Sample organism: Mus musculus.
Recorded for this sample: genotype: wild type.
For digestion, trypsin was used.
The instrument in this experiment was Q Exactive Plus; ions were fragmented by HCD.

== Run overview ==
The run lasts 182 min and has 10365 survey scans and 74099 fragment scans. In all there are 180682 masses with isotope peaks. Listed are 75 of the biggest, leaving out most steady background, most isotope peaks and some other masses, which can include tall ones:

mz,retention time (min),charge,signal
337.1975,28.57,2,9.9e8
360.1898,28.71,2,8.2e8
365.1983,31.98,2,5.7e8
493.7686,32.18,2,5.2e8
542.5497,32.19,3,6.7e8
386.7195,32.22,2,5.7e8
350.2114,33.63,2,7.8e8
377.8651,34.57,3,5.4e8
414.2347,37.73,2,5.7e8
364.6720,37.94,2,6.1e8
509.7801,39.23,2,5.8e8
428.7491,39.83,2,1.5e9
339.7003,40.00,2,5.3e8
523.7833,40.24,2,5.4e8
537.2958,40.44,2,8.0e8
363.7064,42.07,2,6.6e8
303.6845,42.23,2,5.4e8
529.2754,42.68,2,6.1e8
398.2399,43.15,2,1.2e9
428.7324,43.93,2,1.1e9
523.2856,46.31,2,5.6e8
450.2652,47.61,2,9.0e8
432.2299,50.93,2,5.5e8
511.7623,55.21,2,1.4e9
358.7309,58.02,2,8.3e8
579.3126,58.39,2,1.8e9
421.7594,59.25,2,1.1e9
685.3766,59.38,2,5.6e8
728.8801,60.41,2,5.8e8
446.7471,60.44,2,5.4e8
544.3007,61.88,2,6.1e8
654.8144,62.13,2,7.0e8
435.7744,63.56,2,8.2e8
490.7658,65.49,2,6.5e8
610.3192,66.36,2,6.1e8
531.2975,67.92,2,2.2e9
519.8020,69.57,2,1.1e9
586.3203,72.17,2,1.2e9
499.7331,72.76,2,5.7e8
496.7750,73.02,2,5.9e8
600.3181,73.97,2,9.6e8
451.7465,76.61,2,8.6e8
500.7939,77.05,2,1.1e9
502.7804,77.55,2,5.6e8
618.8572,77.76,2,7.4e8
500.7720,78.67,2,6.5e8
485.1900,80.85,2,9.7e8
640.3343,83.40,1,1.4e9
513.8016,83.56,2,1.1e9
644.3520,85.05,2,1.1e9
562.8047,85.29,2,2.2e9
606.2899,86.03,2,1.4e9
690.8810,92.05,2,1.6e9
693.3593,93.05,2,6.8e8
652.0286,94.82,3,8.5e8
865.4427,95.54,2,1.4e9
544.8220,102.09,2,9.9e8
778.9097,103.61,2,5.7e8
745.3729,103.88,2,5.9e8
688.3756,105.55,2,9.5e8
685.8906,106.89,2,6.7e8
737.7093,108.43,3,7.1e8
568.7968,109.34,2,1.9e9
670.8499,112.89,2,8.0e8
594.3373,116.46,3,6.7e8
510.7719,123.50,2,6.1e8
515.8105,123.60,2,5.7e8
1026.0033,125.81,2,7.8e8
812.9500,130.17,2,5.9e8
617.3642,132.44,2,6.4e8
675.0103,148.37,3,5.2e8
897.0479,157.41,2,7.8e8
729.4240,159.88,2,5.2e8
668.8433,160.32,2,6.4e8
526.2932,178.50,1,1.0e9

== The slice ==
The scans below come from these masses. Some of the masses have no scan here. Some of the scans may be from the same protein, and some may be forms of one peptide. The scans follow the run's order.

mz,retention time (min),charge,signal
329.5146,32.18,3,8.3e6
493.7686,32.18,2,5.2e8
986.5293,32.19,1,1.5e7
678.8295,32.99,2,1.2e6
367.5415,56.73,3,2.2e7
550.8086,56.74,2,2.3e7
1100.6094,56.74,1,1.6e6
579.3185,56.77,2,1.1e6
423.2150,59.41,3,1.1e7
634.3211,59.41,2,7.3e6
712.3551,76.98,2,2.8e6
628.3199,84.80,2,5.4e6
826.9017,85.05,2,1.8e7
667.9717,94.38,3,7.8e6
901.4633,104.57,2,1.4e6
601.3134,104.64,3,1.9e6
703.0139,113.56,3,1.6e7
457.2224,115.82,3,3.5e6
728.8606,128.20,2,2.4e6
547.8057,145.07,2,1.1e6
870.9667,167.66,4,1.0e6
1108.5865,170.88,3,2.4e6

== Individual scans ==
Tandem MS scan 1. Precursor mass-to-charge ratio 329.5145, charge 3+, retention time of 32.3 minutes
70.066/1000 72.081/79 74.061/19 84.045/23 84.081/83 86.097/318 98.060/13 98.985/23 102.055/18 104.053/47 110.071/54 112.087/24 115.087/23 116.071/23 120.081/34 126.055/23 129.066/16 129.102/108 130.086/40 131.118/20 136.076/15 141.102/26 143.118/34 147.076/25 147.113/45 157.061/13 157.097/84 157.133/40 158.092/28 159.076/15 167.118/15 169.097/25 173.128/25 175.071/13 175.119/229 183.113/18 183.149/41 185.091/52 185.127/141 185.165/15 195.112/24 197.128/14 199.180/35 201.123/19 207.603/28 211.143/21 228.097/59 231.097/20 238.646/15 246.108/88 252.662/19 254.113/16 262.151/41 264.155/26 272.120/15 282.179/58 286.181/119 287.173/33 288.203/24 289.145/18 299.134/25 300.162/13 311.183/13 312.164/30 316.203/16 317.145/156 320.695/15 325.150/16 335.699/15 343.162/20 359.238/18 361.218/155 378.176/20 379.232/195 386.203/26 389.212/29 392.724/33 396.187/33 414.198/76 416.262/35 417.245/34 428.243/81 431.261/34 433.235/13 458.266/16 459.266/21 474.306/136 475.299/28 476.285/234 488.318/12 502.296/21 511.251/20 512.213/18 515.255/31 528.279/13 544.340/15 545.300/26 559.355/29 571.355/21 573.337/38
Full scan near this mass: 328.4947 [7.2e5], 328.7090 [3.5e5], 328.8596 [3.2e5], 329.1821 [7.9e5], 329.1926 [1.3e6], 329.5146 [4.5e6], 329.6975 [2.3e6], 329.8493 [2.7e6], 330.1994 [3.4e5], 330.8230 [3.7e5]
Marked peaks:
y1 175.119
y2 288.203
y4 476.285
y4++ 238.646
y5 573.337
y5++ 287.173
b2 185.127
b4 414.198
b5 511.251
y1-NH3 158.092
y4-H2O 458.266
b2-H2O 167.118
b4-H2O 396.187
a2 157.133
a4 386.203
internal SL-CO 173.128
internal SL-H2O 183.113
internal SL 201.123
imm P 70.066
imm T 74.061
imm L/I 86.097
imm R-NH3 112.087
Candidate: LANDPTSLR [fairly high]
From: Serine/threonine-protein kinase mTOR (Mtor, Q9JLN9)

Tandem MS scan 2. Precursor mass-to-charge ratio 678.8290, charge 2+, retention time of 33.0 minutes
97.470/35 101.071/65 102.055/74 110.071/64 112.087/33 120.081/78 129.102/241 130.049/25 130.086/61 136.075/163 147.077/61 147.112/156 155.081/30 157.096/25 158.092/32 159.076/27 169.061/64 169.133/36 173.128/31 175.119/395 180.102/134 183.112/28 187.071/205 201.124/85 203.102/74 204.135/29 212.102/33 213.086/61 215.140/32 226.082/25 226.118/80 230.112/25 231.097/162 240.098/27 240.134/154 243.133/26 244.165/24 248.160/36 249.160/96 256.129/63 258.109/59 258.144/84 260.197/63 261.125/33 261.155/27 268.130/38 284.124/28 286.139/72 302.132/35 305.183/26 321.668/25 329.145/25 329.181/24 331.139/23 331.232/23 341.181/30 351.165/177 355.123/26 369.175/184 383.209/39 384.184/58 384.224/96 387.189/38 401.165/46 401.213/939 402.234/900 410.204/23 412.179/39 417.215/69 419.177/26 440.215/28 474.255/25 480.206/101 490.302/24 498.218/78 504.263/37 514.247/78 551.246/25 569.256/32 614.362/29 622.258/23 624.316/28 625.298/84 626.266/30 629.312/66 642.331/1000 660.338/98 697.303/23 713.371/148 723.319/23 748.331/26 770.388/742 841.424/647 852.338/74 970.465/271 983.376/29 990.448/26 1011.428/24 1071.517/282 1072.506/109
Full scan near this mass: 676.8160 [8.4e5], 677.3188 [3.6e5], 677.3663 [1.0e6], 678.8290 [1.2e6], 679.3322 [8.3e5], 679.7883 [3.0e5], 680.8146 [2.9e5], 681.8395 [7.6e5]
Marked peaks:
y1 175.119
y4 417.215
y6 642.331
y7 713.371
y8 770.388
y9 841.424
y10 970.465
y11 1071.517
b2 187.071
b3 286.139
b4 387.189
y1-NH3 158.092
y6-NH3 625.298
b2-H2O 169.061
b3-H2O 268.130
b4-H2O 369.175
b5-H2O 498.218
b6-H2O 569.256
a1 102.055
a2 159.076
a3 258.144
internal GV-CO 129.102
internal GV 157.096
internal VT-CO 173.128
internal VT-H2O 183.112
internal VT 201.124
internal TE-CO 203.102
internal TE-H2O 213.086
internal PQ 226.118
internal TE 231.097
internal EAG-H2O 240.098
internal EAG 258.109
internal TEA-H2O 284.124
internal TEA 302.132
internal EAGA 329.145
imm Q 101.071
imm R-NH3 112.087
Candidate: EGVTEAGAPQGGQR [high]
From: Isoform 2 of Arfaptin-1 (Arfip1, G5E8V9-2)

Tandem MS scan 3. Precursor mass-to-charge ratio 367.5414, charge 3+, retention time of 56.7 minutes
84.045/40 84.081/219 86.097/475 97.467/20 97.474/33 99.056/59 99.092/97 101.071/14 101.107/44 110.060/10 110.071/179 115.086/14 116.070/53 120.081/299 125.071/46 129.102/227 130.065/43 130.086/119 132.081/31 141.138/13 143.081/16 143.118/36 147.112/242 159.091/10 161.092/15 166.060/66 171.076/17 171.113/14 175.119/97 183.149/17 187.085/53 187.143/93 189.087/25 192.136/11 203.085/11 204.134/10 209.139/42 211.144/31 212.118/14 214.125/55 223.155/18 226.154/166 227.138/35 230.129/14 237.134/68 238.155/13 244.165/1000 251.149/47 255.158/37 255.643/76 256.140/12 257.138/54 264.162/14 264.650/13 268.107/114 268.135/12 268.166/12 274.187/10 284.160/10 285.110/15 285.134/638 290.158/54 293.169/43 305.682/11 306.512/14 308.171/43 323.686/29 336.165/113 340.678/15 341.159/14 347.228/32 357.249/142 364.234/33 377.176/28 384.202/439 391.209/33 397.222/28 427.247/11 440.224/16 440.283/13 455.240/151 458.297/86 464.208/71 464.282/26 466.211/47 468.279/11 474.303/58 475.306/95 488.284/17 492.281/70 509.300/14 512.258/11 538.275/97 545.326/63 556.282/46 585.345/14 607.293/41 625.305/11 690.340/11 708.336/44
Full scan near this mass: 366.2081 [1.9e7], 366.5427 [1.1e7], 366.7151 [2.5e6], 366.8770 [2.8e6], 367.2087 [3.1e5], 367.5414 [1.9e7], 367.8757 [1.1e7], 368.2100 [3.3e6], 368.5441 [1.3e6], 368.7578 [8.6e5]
Marked peaks:
y1 147.112
y2 244.165
y3 357.249
y4 458.297
y5 545.326
b2 285.134
b3 384.202
b4 455.240
b5 556.282
y1-H2O 129.102
y1-NH3 130.086
y2-H2O 226.154
y2-NH3 227.138
y4-H2O 440.283
y5-H2O++ 264.162
b5-H2O 538.275
b6-H2O 625.305
a2 257.138
a4 427.247
internal VA-CO 143.118
internal TS-CO 161.092
internal TS-H2O 171.076
internal VA 171.113
internal LP-CO 183.149
internal TS 189.087
internal HV-CO 209.139
internal LP 211.144
internal HV 237.134
internal HVA 308.171
imm K-NH3 84.081
imm L/I 86.097
imm K 101.107
imm H 110.071
imm F 120.081
Candidate: FHVATSTLPK [high]
From: G-protein coupled receptor 37-like 1 (Gpr37l1, Q99JG2)

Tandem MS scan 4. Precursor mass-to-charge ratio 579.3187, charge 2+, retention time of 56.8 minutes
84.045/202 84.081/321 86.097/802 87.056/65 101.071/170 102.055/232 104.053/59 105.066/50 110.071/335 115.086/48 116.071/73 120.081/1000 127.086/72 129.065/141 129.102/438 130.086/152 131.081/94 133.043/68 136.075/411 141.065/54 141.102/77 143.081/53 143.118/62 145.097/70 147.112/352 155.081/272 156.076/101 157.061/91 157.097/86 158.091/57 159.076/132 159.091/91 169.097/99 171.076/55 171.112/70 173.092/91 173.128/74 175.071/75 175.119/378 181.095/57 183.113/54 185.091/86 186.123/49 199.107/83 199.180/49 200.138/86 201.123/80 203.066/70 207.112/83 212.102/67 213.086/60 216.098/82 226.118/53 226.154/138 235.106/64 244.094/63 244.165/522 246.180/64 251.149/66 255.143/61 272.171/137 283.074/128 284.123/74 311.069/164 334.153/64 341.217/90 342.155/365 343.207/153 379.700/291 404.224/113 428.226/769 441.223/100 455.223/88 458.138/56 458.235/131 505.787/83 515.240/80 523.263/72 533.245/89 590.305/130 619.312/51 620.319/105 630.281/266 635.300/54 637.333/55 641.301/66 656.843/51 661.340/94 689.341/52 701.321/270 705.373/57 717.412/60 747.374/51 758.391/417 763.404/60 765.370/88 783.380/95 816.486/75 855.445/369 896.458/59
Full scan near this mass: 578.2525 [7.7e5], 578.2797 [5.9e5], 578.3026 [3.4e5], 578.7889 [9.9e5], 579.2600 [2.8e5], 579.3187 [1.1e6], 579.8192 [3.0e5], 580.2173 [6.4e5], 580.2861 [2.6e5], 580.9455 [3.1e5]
Marked peaks:
y1 147.112
y2 244.165
y7 717.412
y8 816.486
y9++ 505.787
b2 342.155
b3 441.223
y1-H2O 129.102
y1-NH3 130.086
y2-H2O 226.154
b7-H2O 783.380
b8-H2O 896.458
imm K-NH3 84.081
imm L/I 86.097
imm H 110.071
imm F 120.081
Candidate: FH[Carbamidomethyl]VATSTLPK [very low] or [Carbamidomethyl]-FHVATSTLPK [very low]
The fragments leave the site open.
From: G-protein coupled receptor 37-like 1 (Gpr37l1, Q99JG2), if the peptide is right

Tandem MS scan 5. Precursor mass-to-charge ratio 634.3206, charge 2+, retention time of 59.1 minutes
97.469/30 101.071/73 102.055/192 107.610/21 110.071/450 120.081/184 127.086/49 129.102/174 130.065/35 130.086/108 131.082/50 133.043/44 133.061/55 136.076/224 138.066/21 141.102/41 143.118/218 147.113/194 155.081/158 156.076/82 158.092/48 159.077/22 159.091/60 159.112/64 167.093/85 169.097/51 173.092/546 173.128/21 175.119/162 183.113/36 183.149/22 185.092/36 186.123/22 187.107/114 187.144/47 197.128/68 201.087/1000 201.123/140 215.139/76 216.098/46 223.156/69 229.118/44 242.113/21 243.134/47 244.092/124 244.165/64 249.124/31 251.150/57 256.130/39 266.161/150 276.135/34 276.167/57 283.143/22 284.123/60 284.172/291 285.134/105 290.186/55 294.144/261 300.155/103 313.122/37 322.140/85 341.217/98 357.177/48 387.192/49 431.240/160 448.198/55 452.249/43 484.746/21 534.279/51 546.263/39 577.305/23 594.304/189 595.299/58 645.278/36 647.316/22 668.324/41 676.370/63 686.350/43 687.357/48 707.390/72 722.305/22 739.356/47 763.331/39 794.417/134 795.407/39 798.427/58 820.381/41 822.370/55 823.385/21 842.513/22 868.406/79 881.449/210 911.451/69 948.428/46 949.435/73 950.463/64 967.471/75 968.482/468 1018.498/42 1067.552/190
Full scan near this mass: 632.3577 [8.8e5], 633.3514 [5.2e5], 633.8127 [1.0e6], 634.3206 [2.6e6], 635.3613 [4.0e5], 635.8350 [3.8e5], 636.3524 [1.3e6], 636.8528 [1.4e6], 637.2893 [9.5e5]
Marked peaks:
y1 147.113
y2 284.172
y3 431.240
y4 594.304
y5 707.390
y6 794.417
y7 881.449
y8 968.482
y8++ 484.746
y9 1067.552
y9++ 534.279
b2 201.087
b3 300.155
y1-H2O 129.102
y1-NH3 130.086
y2-H2O 266.161
a2 173.092
internal VS-CO 159.112
internal VS-H2O 169.097
internal SI-CO 173.128
internal SI-H2O 183.113
internal VS 187.107
internal SI 201.123
internal EV 229.118
internal FH 285.134
internal YFH 448.198
imm E 102.055
imm H 110.071
imm F 120.081
imm Y 136.076
Candidate: AEVSSSIYFHK [high]
From: G-protein coupled receptor 37-like 1 (Gpr37l1, Q99JG2)

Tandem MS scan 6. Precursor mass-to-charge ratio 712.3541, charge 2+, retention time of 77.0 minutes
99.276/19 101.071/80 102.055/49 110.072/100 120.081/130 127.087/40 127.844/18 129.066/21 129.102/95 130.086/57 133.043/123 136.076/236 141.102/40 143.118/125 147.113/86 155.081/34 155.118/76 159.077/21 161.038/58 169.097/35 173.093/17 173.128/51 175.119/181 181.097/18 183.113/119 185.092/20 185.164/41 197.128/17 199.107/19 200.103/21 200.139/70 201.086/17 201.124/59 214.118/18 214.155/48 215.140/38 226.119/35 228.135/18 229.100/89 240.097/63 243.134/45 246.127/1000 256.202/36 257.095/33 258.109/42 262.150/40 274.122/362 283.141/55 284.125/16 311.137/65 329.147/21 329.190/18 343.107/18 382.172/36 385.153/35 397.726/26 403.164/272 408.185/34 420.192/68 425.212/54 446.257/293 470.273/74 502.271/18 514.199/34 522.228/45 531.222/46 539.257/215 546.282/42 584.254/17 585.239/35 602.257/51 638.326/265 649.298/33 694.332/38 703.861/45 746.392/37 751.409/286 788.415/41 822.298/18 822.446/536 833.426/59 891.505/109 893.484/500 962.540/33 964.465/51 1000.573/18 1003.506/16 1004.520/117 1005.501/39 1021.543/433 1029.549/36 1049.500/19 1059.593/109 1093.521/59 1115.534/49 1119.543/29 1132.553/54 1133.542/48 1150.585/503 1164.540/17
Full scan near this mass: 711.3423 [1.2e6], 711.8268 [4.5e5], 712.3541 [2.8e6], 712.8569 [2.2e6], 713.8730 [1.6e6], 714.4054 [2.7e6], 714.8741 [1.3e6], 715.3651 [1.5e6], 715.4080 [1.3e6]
Marked peaks:
y1 175.119
y2 262.150
y3 425.212
y4 539.257
y5 638.326
y6 751.409
y7 822.446
y8 893.484
y9 1021.543
y10 1150.585
b2 274.122
b3 403.164
b4 531.222
b5 602.257
y3-NH3 408.185
y4-NH3 522.228
y9-NH3 1004.520
y9-H2O++ 502.271
b3-H2O 385.153
b4-NH3 514.199
b5-H2O 584.254
b5-NH3 585.239
a1 133.043
a2 246.127
internal QA 200.103
internal VN 214.118
internal LE-CO 215.140
internal EQ-H2O 240.097
internal LE 243.134
internal EQ 258.109
internal EQA-H2O 311.137
internal EQA 329.147
imm Q 101.071
imm E 102.055
imm Y 136.076
Candidate: C[Carbamidomethyl]LEQAALVNYSR [high]
From: Calcium-dependent secretion activator 1 (Cadps, Q80TJ1)

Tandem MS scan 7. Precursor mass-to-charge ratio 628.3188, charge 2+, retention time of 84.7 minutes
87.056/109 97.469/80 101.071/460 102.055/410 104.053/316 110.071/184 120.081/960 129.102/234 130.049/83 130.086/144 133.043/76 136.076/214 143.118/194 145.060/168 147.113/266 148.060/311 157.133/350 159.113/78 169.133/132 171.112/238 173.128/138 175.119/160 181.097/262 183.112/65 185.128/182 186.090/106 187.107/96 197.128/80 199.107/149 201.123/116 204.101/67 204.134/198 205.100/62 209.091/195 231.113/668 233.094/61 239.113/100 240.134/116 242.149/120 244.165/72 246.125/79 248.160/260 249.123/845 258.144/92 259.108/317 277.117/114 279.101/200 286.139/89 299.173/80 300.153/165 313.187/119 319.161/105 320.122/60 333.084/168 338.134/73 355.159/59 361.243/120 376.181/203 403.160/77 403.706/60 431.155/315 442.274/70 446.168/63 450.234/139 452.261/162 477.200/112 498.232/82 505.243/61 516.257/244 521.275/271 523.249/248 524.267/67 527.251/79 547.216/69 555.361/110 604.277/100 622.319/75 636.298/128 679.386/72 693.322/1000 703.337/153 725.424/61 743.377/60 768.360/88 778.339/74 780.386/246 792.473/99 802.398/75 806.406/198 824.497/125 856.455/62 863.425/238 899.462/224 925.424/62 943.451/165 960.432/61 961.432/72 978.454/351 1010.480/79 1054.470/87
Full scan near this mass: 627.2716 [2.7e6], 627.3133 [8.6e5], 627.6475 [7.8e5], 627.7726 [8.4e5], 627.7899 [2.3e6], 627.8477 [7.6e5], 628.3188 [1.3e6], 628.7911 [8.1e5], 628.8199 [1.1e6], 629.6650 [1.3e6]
Marked peaks:
y1 147.113
y2 204.134
y3 319.161
y4 376.181
y5 523.249
y6 622.319
y8 780.386
y9 943.451
b2 185.128
b3 313.187
y1-H2O 129.102
y1-NH3 130.086
y2-NH3 187.107
y10-H2O++ 527.251
b8-NH3 863.425
a2 157.133
internal GTV-H2O 240.134
internal GTV 258.144
internal FGN[Deamidated] 320.122
imm Q 101.071
imm F 120.081
imm Y 136.076
Candidate: ALQYGTVFGN[Deamidated]GK [high]
From: Phospholipid-transporting ATPase IA (Atp8a1, P70704)

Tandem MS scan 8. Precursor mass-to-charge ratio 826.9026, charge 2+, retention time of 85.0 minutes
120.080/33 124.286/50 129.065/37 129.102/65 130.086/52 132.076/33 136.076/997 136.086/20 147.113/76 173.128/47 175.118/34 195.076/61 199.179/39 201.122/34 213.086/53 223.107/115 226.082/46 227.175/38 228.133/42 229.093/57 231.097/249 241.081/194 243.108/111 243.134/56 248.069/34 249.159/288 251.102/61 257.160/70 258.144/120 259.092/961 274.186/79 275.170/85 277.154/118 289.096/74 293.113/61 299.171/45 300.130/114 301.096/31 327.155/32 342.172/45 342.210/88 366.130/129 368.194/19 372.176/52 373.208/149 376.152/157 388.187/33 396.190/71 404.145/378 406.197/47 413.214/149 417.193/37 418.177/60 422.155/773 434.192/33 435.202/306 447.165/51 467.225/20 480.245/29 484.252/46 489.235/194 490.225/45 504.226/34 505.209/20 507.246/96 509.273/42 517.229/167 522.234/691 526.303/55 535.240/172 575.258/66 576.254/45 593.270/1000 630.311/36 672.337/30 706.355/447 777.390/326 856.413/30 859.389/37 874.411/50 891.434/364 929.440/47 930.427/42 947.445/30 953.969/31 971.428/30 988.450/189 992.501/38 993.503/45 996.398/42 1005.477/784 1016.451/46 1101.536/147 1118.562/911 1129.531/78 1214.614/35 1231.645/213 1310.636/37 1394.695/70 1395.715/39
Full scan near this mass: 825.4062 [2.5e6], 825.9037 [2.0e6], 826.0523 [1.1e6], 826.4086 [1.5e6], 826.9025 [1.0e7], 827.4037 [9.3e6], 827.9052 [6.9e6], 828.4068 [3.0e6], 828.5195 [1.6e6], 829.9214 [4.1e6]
Marked peaks:
y1 147.113
y2 275.170
y3 435.202
y4 522.234
y5 593.270
y6 706.355
y7 777.390
y8 891.434
y9 1005.477
y10 1118.562
y11 1231.645
b2 259.092
b3 422.155
b4 535.240
b8 947.445
y1-H2O 129.102
y1-NH3 130.086
y2-H2O 257.160
y2-NH3 258.144
y3-H2O 417.193
y3-NH3 418.177
y4-H2O 504.226
y4-NH3 505.209
y5-H2O 575.258
y8-NH3 874.411
y9-NH3 988.450
y10-NH3 1101.536
y11-NH3 1214.614
b2-H2O 241.081
b3-H2O 404.145
b4-H2O 517.229
b5-H2O 630.311
b7-NH3 859.389
b8-H2O 929.440
b8-NH3 930.427
a2 231.097
a4 507.246
internal IL-CO 199.179
internal IL 227.175
internal LN 228.133
internal NN 229.093
internal SC[Carbamidomethyl] 248.069
internal YI-CO 249.159
internal YI 277.154
internal C[Carbamidomethyl]Q 289.096
internal EY 293.113
internal NAI 299.171
internal NNA 300.130
internal EYI-H2O 388.187
internal EYI 406.197
internal LNNA 413.214
internal ASC[Carbamidomethyl]Q 447.165
imm Y 136.076
Candidate: EEYILNNAIASC[Carbamidomethyl]QK [high]
From: 3-hydroxyisobutyryl-CoA hydrolase, mitochondrial (Hibch, Q8QZS1)

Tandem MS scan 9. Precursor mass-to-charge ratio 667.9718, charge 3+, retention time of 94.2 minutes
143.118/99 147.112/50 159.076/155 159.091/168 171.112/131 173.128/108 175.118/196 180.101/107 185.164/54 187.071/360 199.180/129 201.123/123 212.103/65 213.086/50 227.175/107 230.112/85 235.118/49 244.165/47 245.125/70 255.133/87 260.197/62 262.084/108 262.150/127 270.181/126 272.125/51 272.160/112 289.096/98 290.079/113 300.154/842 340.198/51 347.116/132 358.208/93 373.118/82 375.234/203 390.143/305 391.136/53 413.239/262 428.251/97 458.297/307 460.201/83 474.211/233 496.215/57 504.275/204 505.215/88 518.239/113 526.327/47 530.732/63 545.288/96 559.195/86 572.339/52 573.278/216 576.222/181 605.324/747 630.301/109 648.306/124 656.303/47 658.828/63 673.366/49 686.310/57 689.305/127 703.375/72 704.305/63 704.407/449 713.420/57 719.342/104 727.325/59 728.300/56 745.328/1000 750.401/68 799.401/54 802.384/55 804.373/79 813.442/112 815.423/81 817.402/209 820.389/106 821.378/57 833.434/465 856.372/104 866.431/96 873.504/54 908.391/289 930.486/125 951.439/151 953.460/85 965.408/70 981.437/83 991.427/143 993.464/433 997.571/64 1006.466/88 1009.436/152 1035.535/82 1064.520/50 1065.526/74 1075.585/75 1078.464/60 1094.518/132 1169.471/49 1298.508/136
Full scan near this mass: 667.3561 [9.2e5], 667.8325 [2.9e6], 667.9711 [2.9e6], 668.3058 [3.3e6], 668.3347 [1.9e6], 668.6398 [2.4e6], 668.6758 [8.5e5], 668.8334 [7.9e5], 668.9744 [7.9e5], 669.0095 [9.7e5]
Marked peaks: no assignments
Candidate: unknown

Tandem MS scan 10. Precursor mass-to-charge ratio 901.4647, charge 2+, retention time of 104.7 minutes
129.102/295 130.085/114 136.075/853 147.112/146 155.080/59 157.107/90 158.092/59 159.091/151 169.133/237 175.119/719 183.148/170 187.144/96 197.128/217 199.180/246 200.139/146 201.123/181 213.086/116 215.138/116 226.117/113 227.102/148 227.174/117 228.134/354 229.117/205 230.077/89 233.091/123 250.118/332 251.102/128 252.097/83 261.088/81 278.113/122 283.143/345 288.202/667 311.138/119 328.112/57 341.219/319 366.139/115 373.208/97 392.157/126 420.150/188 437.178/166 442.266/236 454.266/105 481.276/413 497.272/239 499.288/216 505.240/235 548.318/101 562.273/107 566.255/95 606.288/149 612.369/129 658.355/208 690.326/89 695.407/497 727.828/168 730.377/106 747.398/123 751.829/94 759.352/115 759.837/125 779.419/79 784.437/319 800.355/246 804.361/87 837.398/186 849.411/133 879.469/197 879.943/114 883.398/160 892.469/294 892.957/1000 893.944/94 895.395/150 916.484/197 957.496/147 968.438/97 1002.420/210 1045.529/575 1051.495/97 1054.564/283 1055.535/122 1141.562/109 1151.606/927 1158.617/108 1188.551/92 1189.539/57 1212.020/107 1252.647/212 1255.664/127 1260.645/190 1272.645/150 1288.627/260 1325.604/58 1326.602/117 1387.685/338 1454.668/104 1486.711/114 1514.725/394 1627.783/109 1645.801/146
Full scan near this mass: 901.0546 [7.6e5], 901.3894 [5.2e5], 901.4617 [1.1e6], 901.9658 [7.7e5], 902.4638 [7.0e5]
Marked peaks:
y1 175.119
y2 288.202
b10 1141.562
b11 1288.627
b13 1514.725
y1-H2O 157.107
y1-NH3 158.092
y4-NH3 497.272
b10-H2O++ 562.273
precursor-NH3++ 892.957
imm Y 136.075
Candidate: RTLATGYQYSFPELR [fairly high]
From: Epimerase family protein SDR39U1 (Sdr39u1, Q5M8N4)

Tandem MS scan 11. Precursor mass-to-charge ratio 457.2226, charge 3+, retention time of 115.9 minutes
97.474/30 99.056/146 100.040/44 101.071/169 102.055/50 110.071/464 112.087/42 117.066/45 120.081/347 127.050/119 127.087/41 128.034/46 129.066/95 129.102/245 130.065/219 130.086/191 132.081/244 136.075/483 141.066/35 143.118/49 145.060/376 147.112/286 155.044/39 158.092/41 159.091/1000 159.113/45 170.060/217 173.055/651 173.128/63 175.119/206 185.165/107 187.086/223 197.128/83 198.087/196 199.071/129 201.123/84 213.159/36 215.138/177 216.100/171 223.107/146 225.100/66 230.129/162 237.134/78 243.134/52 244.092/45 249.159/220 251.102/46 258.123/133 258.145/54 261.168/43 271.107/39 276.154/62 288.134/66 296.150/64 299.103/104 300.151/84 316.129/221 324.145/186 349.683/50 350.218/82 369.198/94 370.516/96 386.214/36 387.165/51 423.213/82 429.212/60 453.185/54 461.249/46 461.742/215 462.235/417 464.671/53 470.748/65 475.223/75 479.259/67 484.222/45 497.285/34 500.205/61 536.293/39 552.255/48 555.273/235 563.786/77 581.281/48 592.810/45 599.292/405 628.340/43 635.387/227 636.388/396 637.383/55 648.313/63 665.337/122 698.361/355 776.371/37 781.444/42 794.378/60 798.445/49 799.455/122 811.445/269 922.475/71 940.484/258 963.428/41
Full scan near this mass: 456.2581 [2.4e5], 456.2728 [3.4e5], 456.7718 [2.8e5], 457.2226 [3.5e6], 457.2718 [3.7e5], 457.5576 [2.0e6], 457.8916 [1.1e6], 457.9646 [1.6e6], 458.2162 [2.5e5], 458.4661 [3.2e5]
Marked peaks:
y1 147.112
y2 276.154
y3 462.235
y4 599.292
y4++ 300.151
y5 698.361
y5++ 349.683
y6 811.445
y7 940.484
y7++ 470.748
y8++ 563.786
b2 173.055
b3 244.092
y1-H2O 129.102
y1-NH3 130.086
y2-H2O 258.145
y3-NH3++ 223.107
y4-H2O 581.281
y7-H2O 922.475
y7-H2O++ 461.742
y8-NH3++ 555.273
b2-H2O 155.044
a2 145.060
a3 216.100
internal GA-CO 101.071
internal GA 129.066
internal IV-CO 185.165
internal IV 213.159
internal EI-CO 215.138
internal AW-CO 230.129
internal VH 237.134
internal EI 243.134
internal AW 258.123
internal WE-CO 288.134
internal HW-CO 296.150
internal WE 316.129
internal HW 324.145
internal IVH 350.218
internal AWE 387.165
internal VHW 423.213
internal WEI 429.212
internal HWE 453.185
internal EIVH 479.259
internal VHWE 552.255
imm E 102.055
imm H 110.071
imm W 159.091
Candidate: N[Deamidated]GAWEIVHWEK [high]
From: Phospholipid-transporting ATPase IA (Atp8a1, P70704)

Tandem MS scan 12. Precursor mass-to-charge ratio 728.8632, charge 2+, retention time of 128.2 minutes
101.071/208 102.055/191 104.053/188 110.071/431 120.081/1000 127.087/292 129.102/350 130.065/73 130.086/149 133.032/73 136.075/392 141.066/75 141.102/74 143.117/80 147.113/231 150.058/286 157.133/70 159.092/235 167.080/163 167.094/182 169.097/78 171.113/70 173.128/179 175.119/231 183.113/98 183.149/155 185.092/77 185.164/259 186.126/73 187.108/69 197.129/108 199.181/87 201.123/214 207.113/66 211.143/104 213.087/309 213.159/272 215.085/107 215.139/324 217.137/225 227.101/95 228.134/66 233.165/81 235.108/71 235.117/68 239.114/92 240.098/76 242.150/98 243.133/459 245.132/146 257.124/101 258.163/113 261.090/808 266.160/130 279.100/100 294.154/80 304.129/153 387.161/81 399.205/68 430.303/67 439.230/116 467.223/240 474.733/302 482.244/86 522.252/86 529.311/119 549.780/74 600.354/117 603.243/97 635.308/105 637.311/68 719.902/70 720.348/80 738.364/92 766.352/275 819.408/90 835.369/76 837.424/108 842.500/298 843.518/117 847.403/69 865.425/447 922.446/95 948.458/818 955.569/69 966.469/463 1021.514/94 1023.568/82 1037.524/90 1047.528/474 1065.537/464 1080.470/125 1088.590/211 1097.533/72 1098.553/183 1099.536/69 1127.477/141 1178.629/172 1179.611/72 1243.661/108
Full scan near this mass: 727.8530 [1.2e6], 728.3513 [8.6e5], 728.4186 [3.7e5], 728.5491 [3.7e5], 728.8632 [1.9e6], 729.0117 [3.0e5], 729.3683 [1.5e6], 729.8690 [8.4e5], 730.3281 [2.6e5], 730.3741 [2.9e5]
Marked peaks:
y1 150.058
y2 279.100
b4 467.223
b6 635.308
b7 766.352
b8 865.425
b9 966.469
b10 1065.537
b11 1178.629
y2-H2O 261.090
b8-H2O 847.403
b9-H2O 948.458
b9-H2O++ 474.733
b10-H2O 1047.528
a2 201.123
a4 439.230
a8 837.424
precursor-NH3++ 720.348
internal PAMV 399.205
imm E 102.055
imm M 104.053
imm H 110.071
Candidate: LDTHPAMVTVLEM [high]
From: Heat shock protein 75 kDa, mitochondrial (Trap1, Q9CQN1)

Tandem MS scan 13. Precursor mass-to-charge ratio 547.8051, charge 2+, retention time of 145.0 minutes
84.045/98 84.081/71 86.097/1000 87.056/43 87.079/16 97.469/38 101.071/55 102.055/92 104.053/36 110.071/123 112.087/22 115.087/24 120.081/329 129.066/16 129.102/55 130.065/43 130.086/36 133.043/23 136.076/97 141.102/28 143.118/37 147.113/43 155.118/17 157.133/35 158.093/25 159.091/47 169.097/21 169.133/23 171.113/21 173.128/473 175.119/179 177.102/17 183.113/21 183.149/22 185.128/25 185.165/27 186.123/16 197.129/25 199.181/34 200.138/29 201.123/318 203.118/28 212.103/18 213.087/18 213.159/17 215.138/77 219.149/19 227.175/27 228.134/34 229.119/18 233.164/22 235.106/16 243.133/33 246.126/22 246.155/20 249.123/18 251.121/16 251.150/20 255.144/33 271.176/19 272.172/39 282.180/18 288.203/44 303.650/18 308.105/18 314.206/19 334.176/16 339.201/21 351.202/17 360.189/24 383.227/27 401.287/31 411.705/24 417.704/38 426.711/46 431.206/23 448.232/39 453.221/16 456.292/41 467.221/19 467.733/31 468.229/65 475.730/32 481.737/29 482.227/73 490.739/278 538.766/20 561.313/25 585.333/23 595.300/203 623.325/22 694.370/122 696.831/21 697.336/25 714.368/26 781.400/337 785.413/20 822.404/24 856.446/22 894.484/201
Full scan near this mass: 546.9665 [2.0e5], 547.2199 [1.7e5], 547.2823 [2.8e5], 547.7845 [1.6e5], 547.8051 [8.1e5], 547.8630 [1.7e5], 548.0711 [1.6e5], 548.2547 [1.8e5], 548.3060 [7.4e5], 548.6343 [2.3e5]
Marked peaks:
y1 147.113
y5 694.370
y6 781.400
y7 894.484
b2 201.123
b3 314.206
y1-H2O 129.102
y1-NH3 130.086
b2-H2O 183.113
b4-H2O 383.227
a2 173.128
imm K-NH3 84.081
imm L/I 86.097
imm M 104.053
imm R-NH3 112.087
imm F 120.081
Candidate: LSLSRM[Oxidation]PFK [fairly high]
From: Tubulin-specific chaperone D (Tbcd, Q8BYA0)

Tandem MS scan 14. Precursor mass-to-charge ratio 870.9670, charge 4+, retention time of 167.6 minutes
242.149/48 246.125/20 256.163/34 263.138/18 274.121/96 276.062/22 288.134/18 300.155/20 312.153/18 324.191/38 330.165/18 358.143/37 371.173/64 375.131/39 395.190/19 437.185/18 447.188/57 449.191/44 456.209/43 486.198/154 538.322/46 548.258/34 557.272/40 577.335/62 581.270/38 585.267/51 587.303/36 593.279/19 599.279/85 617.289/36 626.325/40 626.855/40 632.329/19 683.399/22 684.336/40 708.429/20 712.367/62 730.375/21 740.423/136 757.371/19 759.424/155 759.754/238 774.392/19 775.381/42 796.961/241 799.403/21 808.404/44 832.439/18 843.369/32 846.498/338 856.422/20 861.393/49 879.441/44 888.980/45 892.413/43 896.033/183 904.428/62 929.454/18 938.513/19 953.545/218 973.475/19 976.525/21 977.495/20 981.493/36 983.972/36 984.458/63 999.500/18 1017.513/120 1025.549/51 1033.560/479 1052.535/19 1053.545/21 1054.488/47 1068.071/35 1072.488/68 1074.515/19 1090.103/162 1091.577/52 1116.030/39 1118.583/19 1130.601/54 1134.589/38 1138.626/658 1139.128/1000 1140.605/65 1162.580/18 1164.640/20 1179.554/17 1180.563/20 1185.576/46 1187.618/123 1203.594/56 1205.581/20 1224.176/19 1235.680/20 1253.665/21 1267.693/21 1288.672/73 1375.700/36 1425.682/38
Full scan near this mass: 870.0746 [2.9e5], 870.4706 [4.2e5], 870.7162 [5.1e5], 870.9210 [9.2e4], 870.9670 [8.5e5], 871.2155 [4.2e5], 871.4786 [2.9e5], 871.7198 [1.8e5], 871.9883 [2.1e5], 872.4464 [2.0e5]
Marked peaks:
y11++ 626.855
y12++ 683.399
y13++ 740.423
y14++ 796.961
y15++ 846.498
y16++ 896.033
y17++ 953.545
y18++ 1033.560
y19++ 1090.103
y20++ 1138.626
y20+++ 759.424
b5 617.289
b6 730.375
b11 1203.594
y10-NH3 1164.640
y11-NH3 1235.680
b5-H2O 599.279
b6-H2O 712.367
b7-H2O 799.403
b10-H2O 1072.488
b11-H2O 1185.576
internal LAG 242.149
internal LC[Carbamidomethyl]-CO 246.125
internal LC[Carbamidomethyl] 274.121
internal C[Carbamidomethyl]D 276.062
internal TW 288.134
internal SEL-H2O 312.153
internal SEL 330.165
internal PLC[Carbamidomethyl] 371.173
internal C[Carbamidomethyl]DV 375.131
internal PLC[Carbamidomethyl]D 486.198
internal PLC[Carbamidomethyl]DV 585.267
internal PLC[Carbamidomethyl]DVV 684.336
y20+++ isotope 759.754
y20++ isotope 1139.128
Candidate: ITWSELSESGLPLC[Carbamidomethyl]DVVINLAGENILNPLRR via the M+2 peak [fairly high]
From: Epimerase family protein SDR39U1 (Sdr39u1, Q5M8N4)

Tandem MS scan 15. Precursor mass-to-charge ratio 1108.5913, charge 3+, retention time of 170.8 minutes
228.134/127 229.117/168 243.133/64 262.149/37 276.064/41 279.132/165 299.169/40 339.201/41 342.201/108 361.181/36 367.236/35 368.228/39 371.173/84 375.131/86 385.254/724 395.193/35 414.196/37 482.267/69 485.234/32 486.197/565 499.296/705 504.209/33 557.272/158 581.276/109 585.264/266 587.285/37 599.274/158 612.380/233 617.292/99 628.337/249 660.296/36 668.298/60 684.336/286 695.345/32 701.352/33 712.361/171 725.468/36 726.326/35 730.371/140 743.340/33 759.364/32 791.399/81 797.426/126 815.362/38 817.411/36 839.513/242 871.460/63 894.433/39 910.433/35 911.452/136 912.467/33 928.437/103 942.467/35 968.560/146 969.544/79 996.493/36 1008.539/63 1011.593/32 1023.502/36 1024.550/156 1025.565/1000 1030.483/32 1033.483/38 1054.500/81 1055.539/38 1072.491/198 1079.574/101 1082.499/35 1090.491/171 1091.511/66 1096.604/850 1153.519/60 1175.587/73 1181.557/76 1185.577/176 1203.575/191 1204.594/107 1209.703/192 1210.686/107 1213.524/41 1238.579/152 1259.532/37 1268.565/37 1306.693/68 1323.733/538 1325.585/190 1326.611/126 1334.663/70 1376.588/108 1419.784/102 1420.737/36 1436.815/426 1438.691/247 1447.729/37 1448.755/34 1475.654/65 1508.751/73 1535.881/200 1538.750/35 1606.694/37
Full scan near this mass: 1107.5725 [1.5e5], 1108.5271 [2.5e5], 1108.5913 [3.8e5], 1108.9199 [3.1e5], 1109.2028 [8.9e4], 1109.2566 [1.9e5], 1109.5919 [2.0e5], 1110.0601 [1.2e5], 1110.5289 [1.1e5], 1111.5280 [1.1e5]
Marked peaks:
y3 385.254
y4 499.296
y5 612.380
y6 725.468
y7 839.513
y8 968.560
y9 1025.565
y10 1096.604
y11 1209.703
y12 1323.733
y13 1436.815
y14 1535.881
b5 617.292
b6 730.371
b7 817.411
b9 1033.483
b10 1090.491
b11 1203.575
y3-NH3 368.228
y4-NH3 482.267
y9-NH3 1008.539
y10-NH3 1079.574
y12-NH3 1306.693
y13-NH3 1419.784
b5-H2O 599.274
b6-H2O 712.361
b8-H2O 928.437
b10-H2O 1072.491
b11-H2O 1185.577
a11 1175.587
internal IN 228.134
internal EL 243.133
internal C[Carbamidomethyl]D 276.064
internal NLA 299.169
internal PLC[Carbamidomethyl] 371.173
internal C[Carbamidomethyl]DV 375.131
internal GENI 414.196
internal PLC[Carbamidomethyl]D 486.197
internal TWSE 504.209
internal PLC[Carbamidomethyl]DV 585.264
internal PLC[Carbamidomethyl]DVV 684.336
Candidate: ITWSELSESGLPLC[Carbamidomethyl]DVVINLAGENILNPLR via the M+1 peak [high]
From: Epimerase family protein SDR39U1 (Sdr39u1, Q5M8N4)

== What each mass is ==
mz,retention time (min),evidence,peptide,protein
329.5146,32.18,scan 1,LANDPTSLR,Mtor
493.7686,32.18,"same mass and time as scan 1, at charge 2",LANDPTSLR,Mtor
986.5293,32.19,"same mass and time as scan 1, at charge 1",LANDPTSLR,Mtor
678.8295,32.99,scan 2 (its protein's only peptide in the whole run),EGVTEAGAPQGGQR,Arfip1 (rests on one peptide)
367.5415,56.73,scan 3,FHVATSTLPK,Gpr37l1
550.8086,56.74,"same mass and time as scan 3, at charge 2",FHVATSTLPK,Gpr37l1
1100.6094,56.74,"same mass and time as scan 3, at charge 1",FHVATSTLPK,Gpr37l1
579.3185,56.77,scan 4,FH[Carbamidomethyl]VATSTLPK (only a guess),"Gpr37l1, if the peptide is right"
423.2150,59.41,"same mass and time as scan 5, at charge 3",AEVSSSIYFHK,Gpr37l1
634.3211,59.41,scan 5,AEVSSSIYFHK,Gpr37l1
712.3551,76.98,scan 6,C[Carbamidomethyl]LEQAALVNYSR,Cadps
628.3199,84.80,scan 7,ALQYGTVFGN[Deamidated]GK,Atp8a1
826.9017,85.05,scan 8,EEYILNNAIASC[Carbamidomethyl]QK,Hibch
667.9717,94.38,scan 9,unassigned,-
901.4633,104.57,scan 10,RTLATGYQYSFPELR,Sdr39u1
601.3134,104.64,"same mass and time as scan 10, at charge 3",RTLATGYQYSFPELR,Sdr39u1
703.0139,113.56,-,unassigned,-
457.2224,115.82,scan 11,N[Deamidated]GAWEIVHWEK,Atp8a1
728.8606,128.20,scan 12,LDTHPAMVTVLEM,Trap1
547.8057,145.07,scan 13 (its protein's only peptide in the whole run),LSLSRM[Oxidation]PFK,Tbcd (rests on one peptide)
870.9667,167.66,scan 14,ITWSELSESGLPLC[Carbamidomethyl]DVVINLAGENILNPLRR via the M+2 peak,Sdr39u1
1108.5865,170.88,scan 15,ITWSELSESGLPLC[Carbamidomethyl]DVVINLAGENILNPLR via the M+1 peak,Sdr39u1

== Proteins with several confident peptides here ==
- Scans 3 and 5: 2 peptides of G-protein coupled receptor 37-like 1 (Gpr37l1, Q99JG2). These scans cover residues 229-238 and 457-467 of its 481 residues. Scan 4 may belong here too.
- Scans 7 and 11: 2 peptides of Phospholipid-transporting ATPase IA (Atp8a1, P70704). These scans cover residues 140-150 and 962-973 of its 1164 residues.
- Scans 10, 14 and 15: 3 peptides of Epimerase family protein SDR39U1 (Sdr39u1, Q5M8N4). These scans cover residues 39-69 and 271-285 of its 293 residues.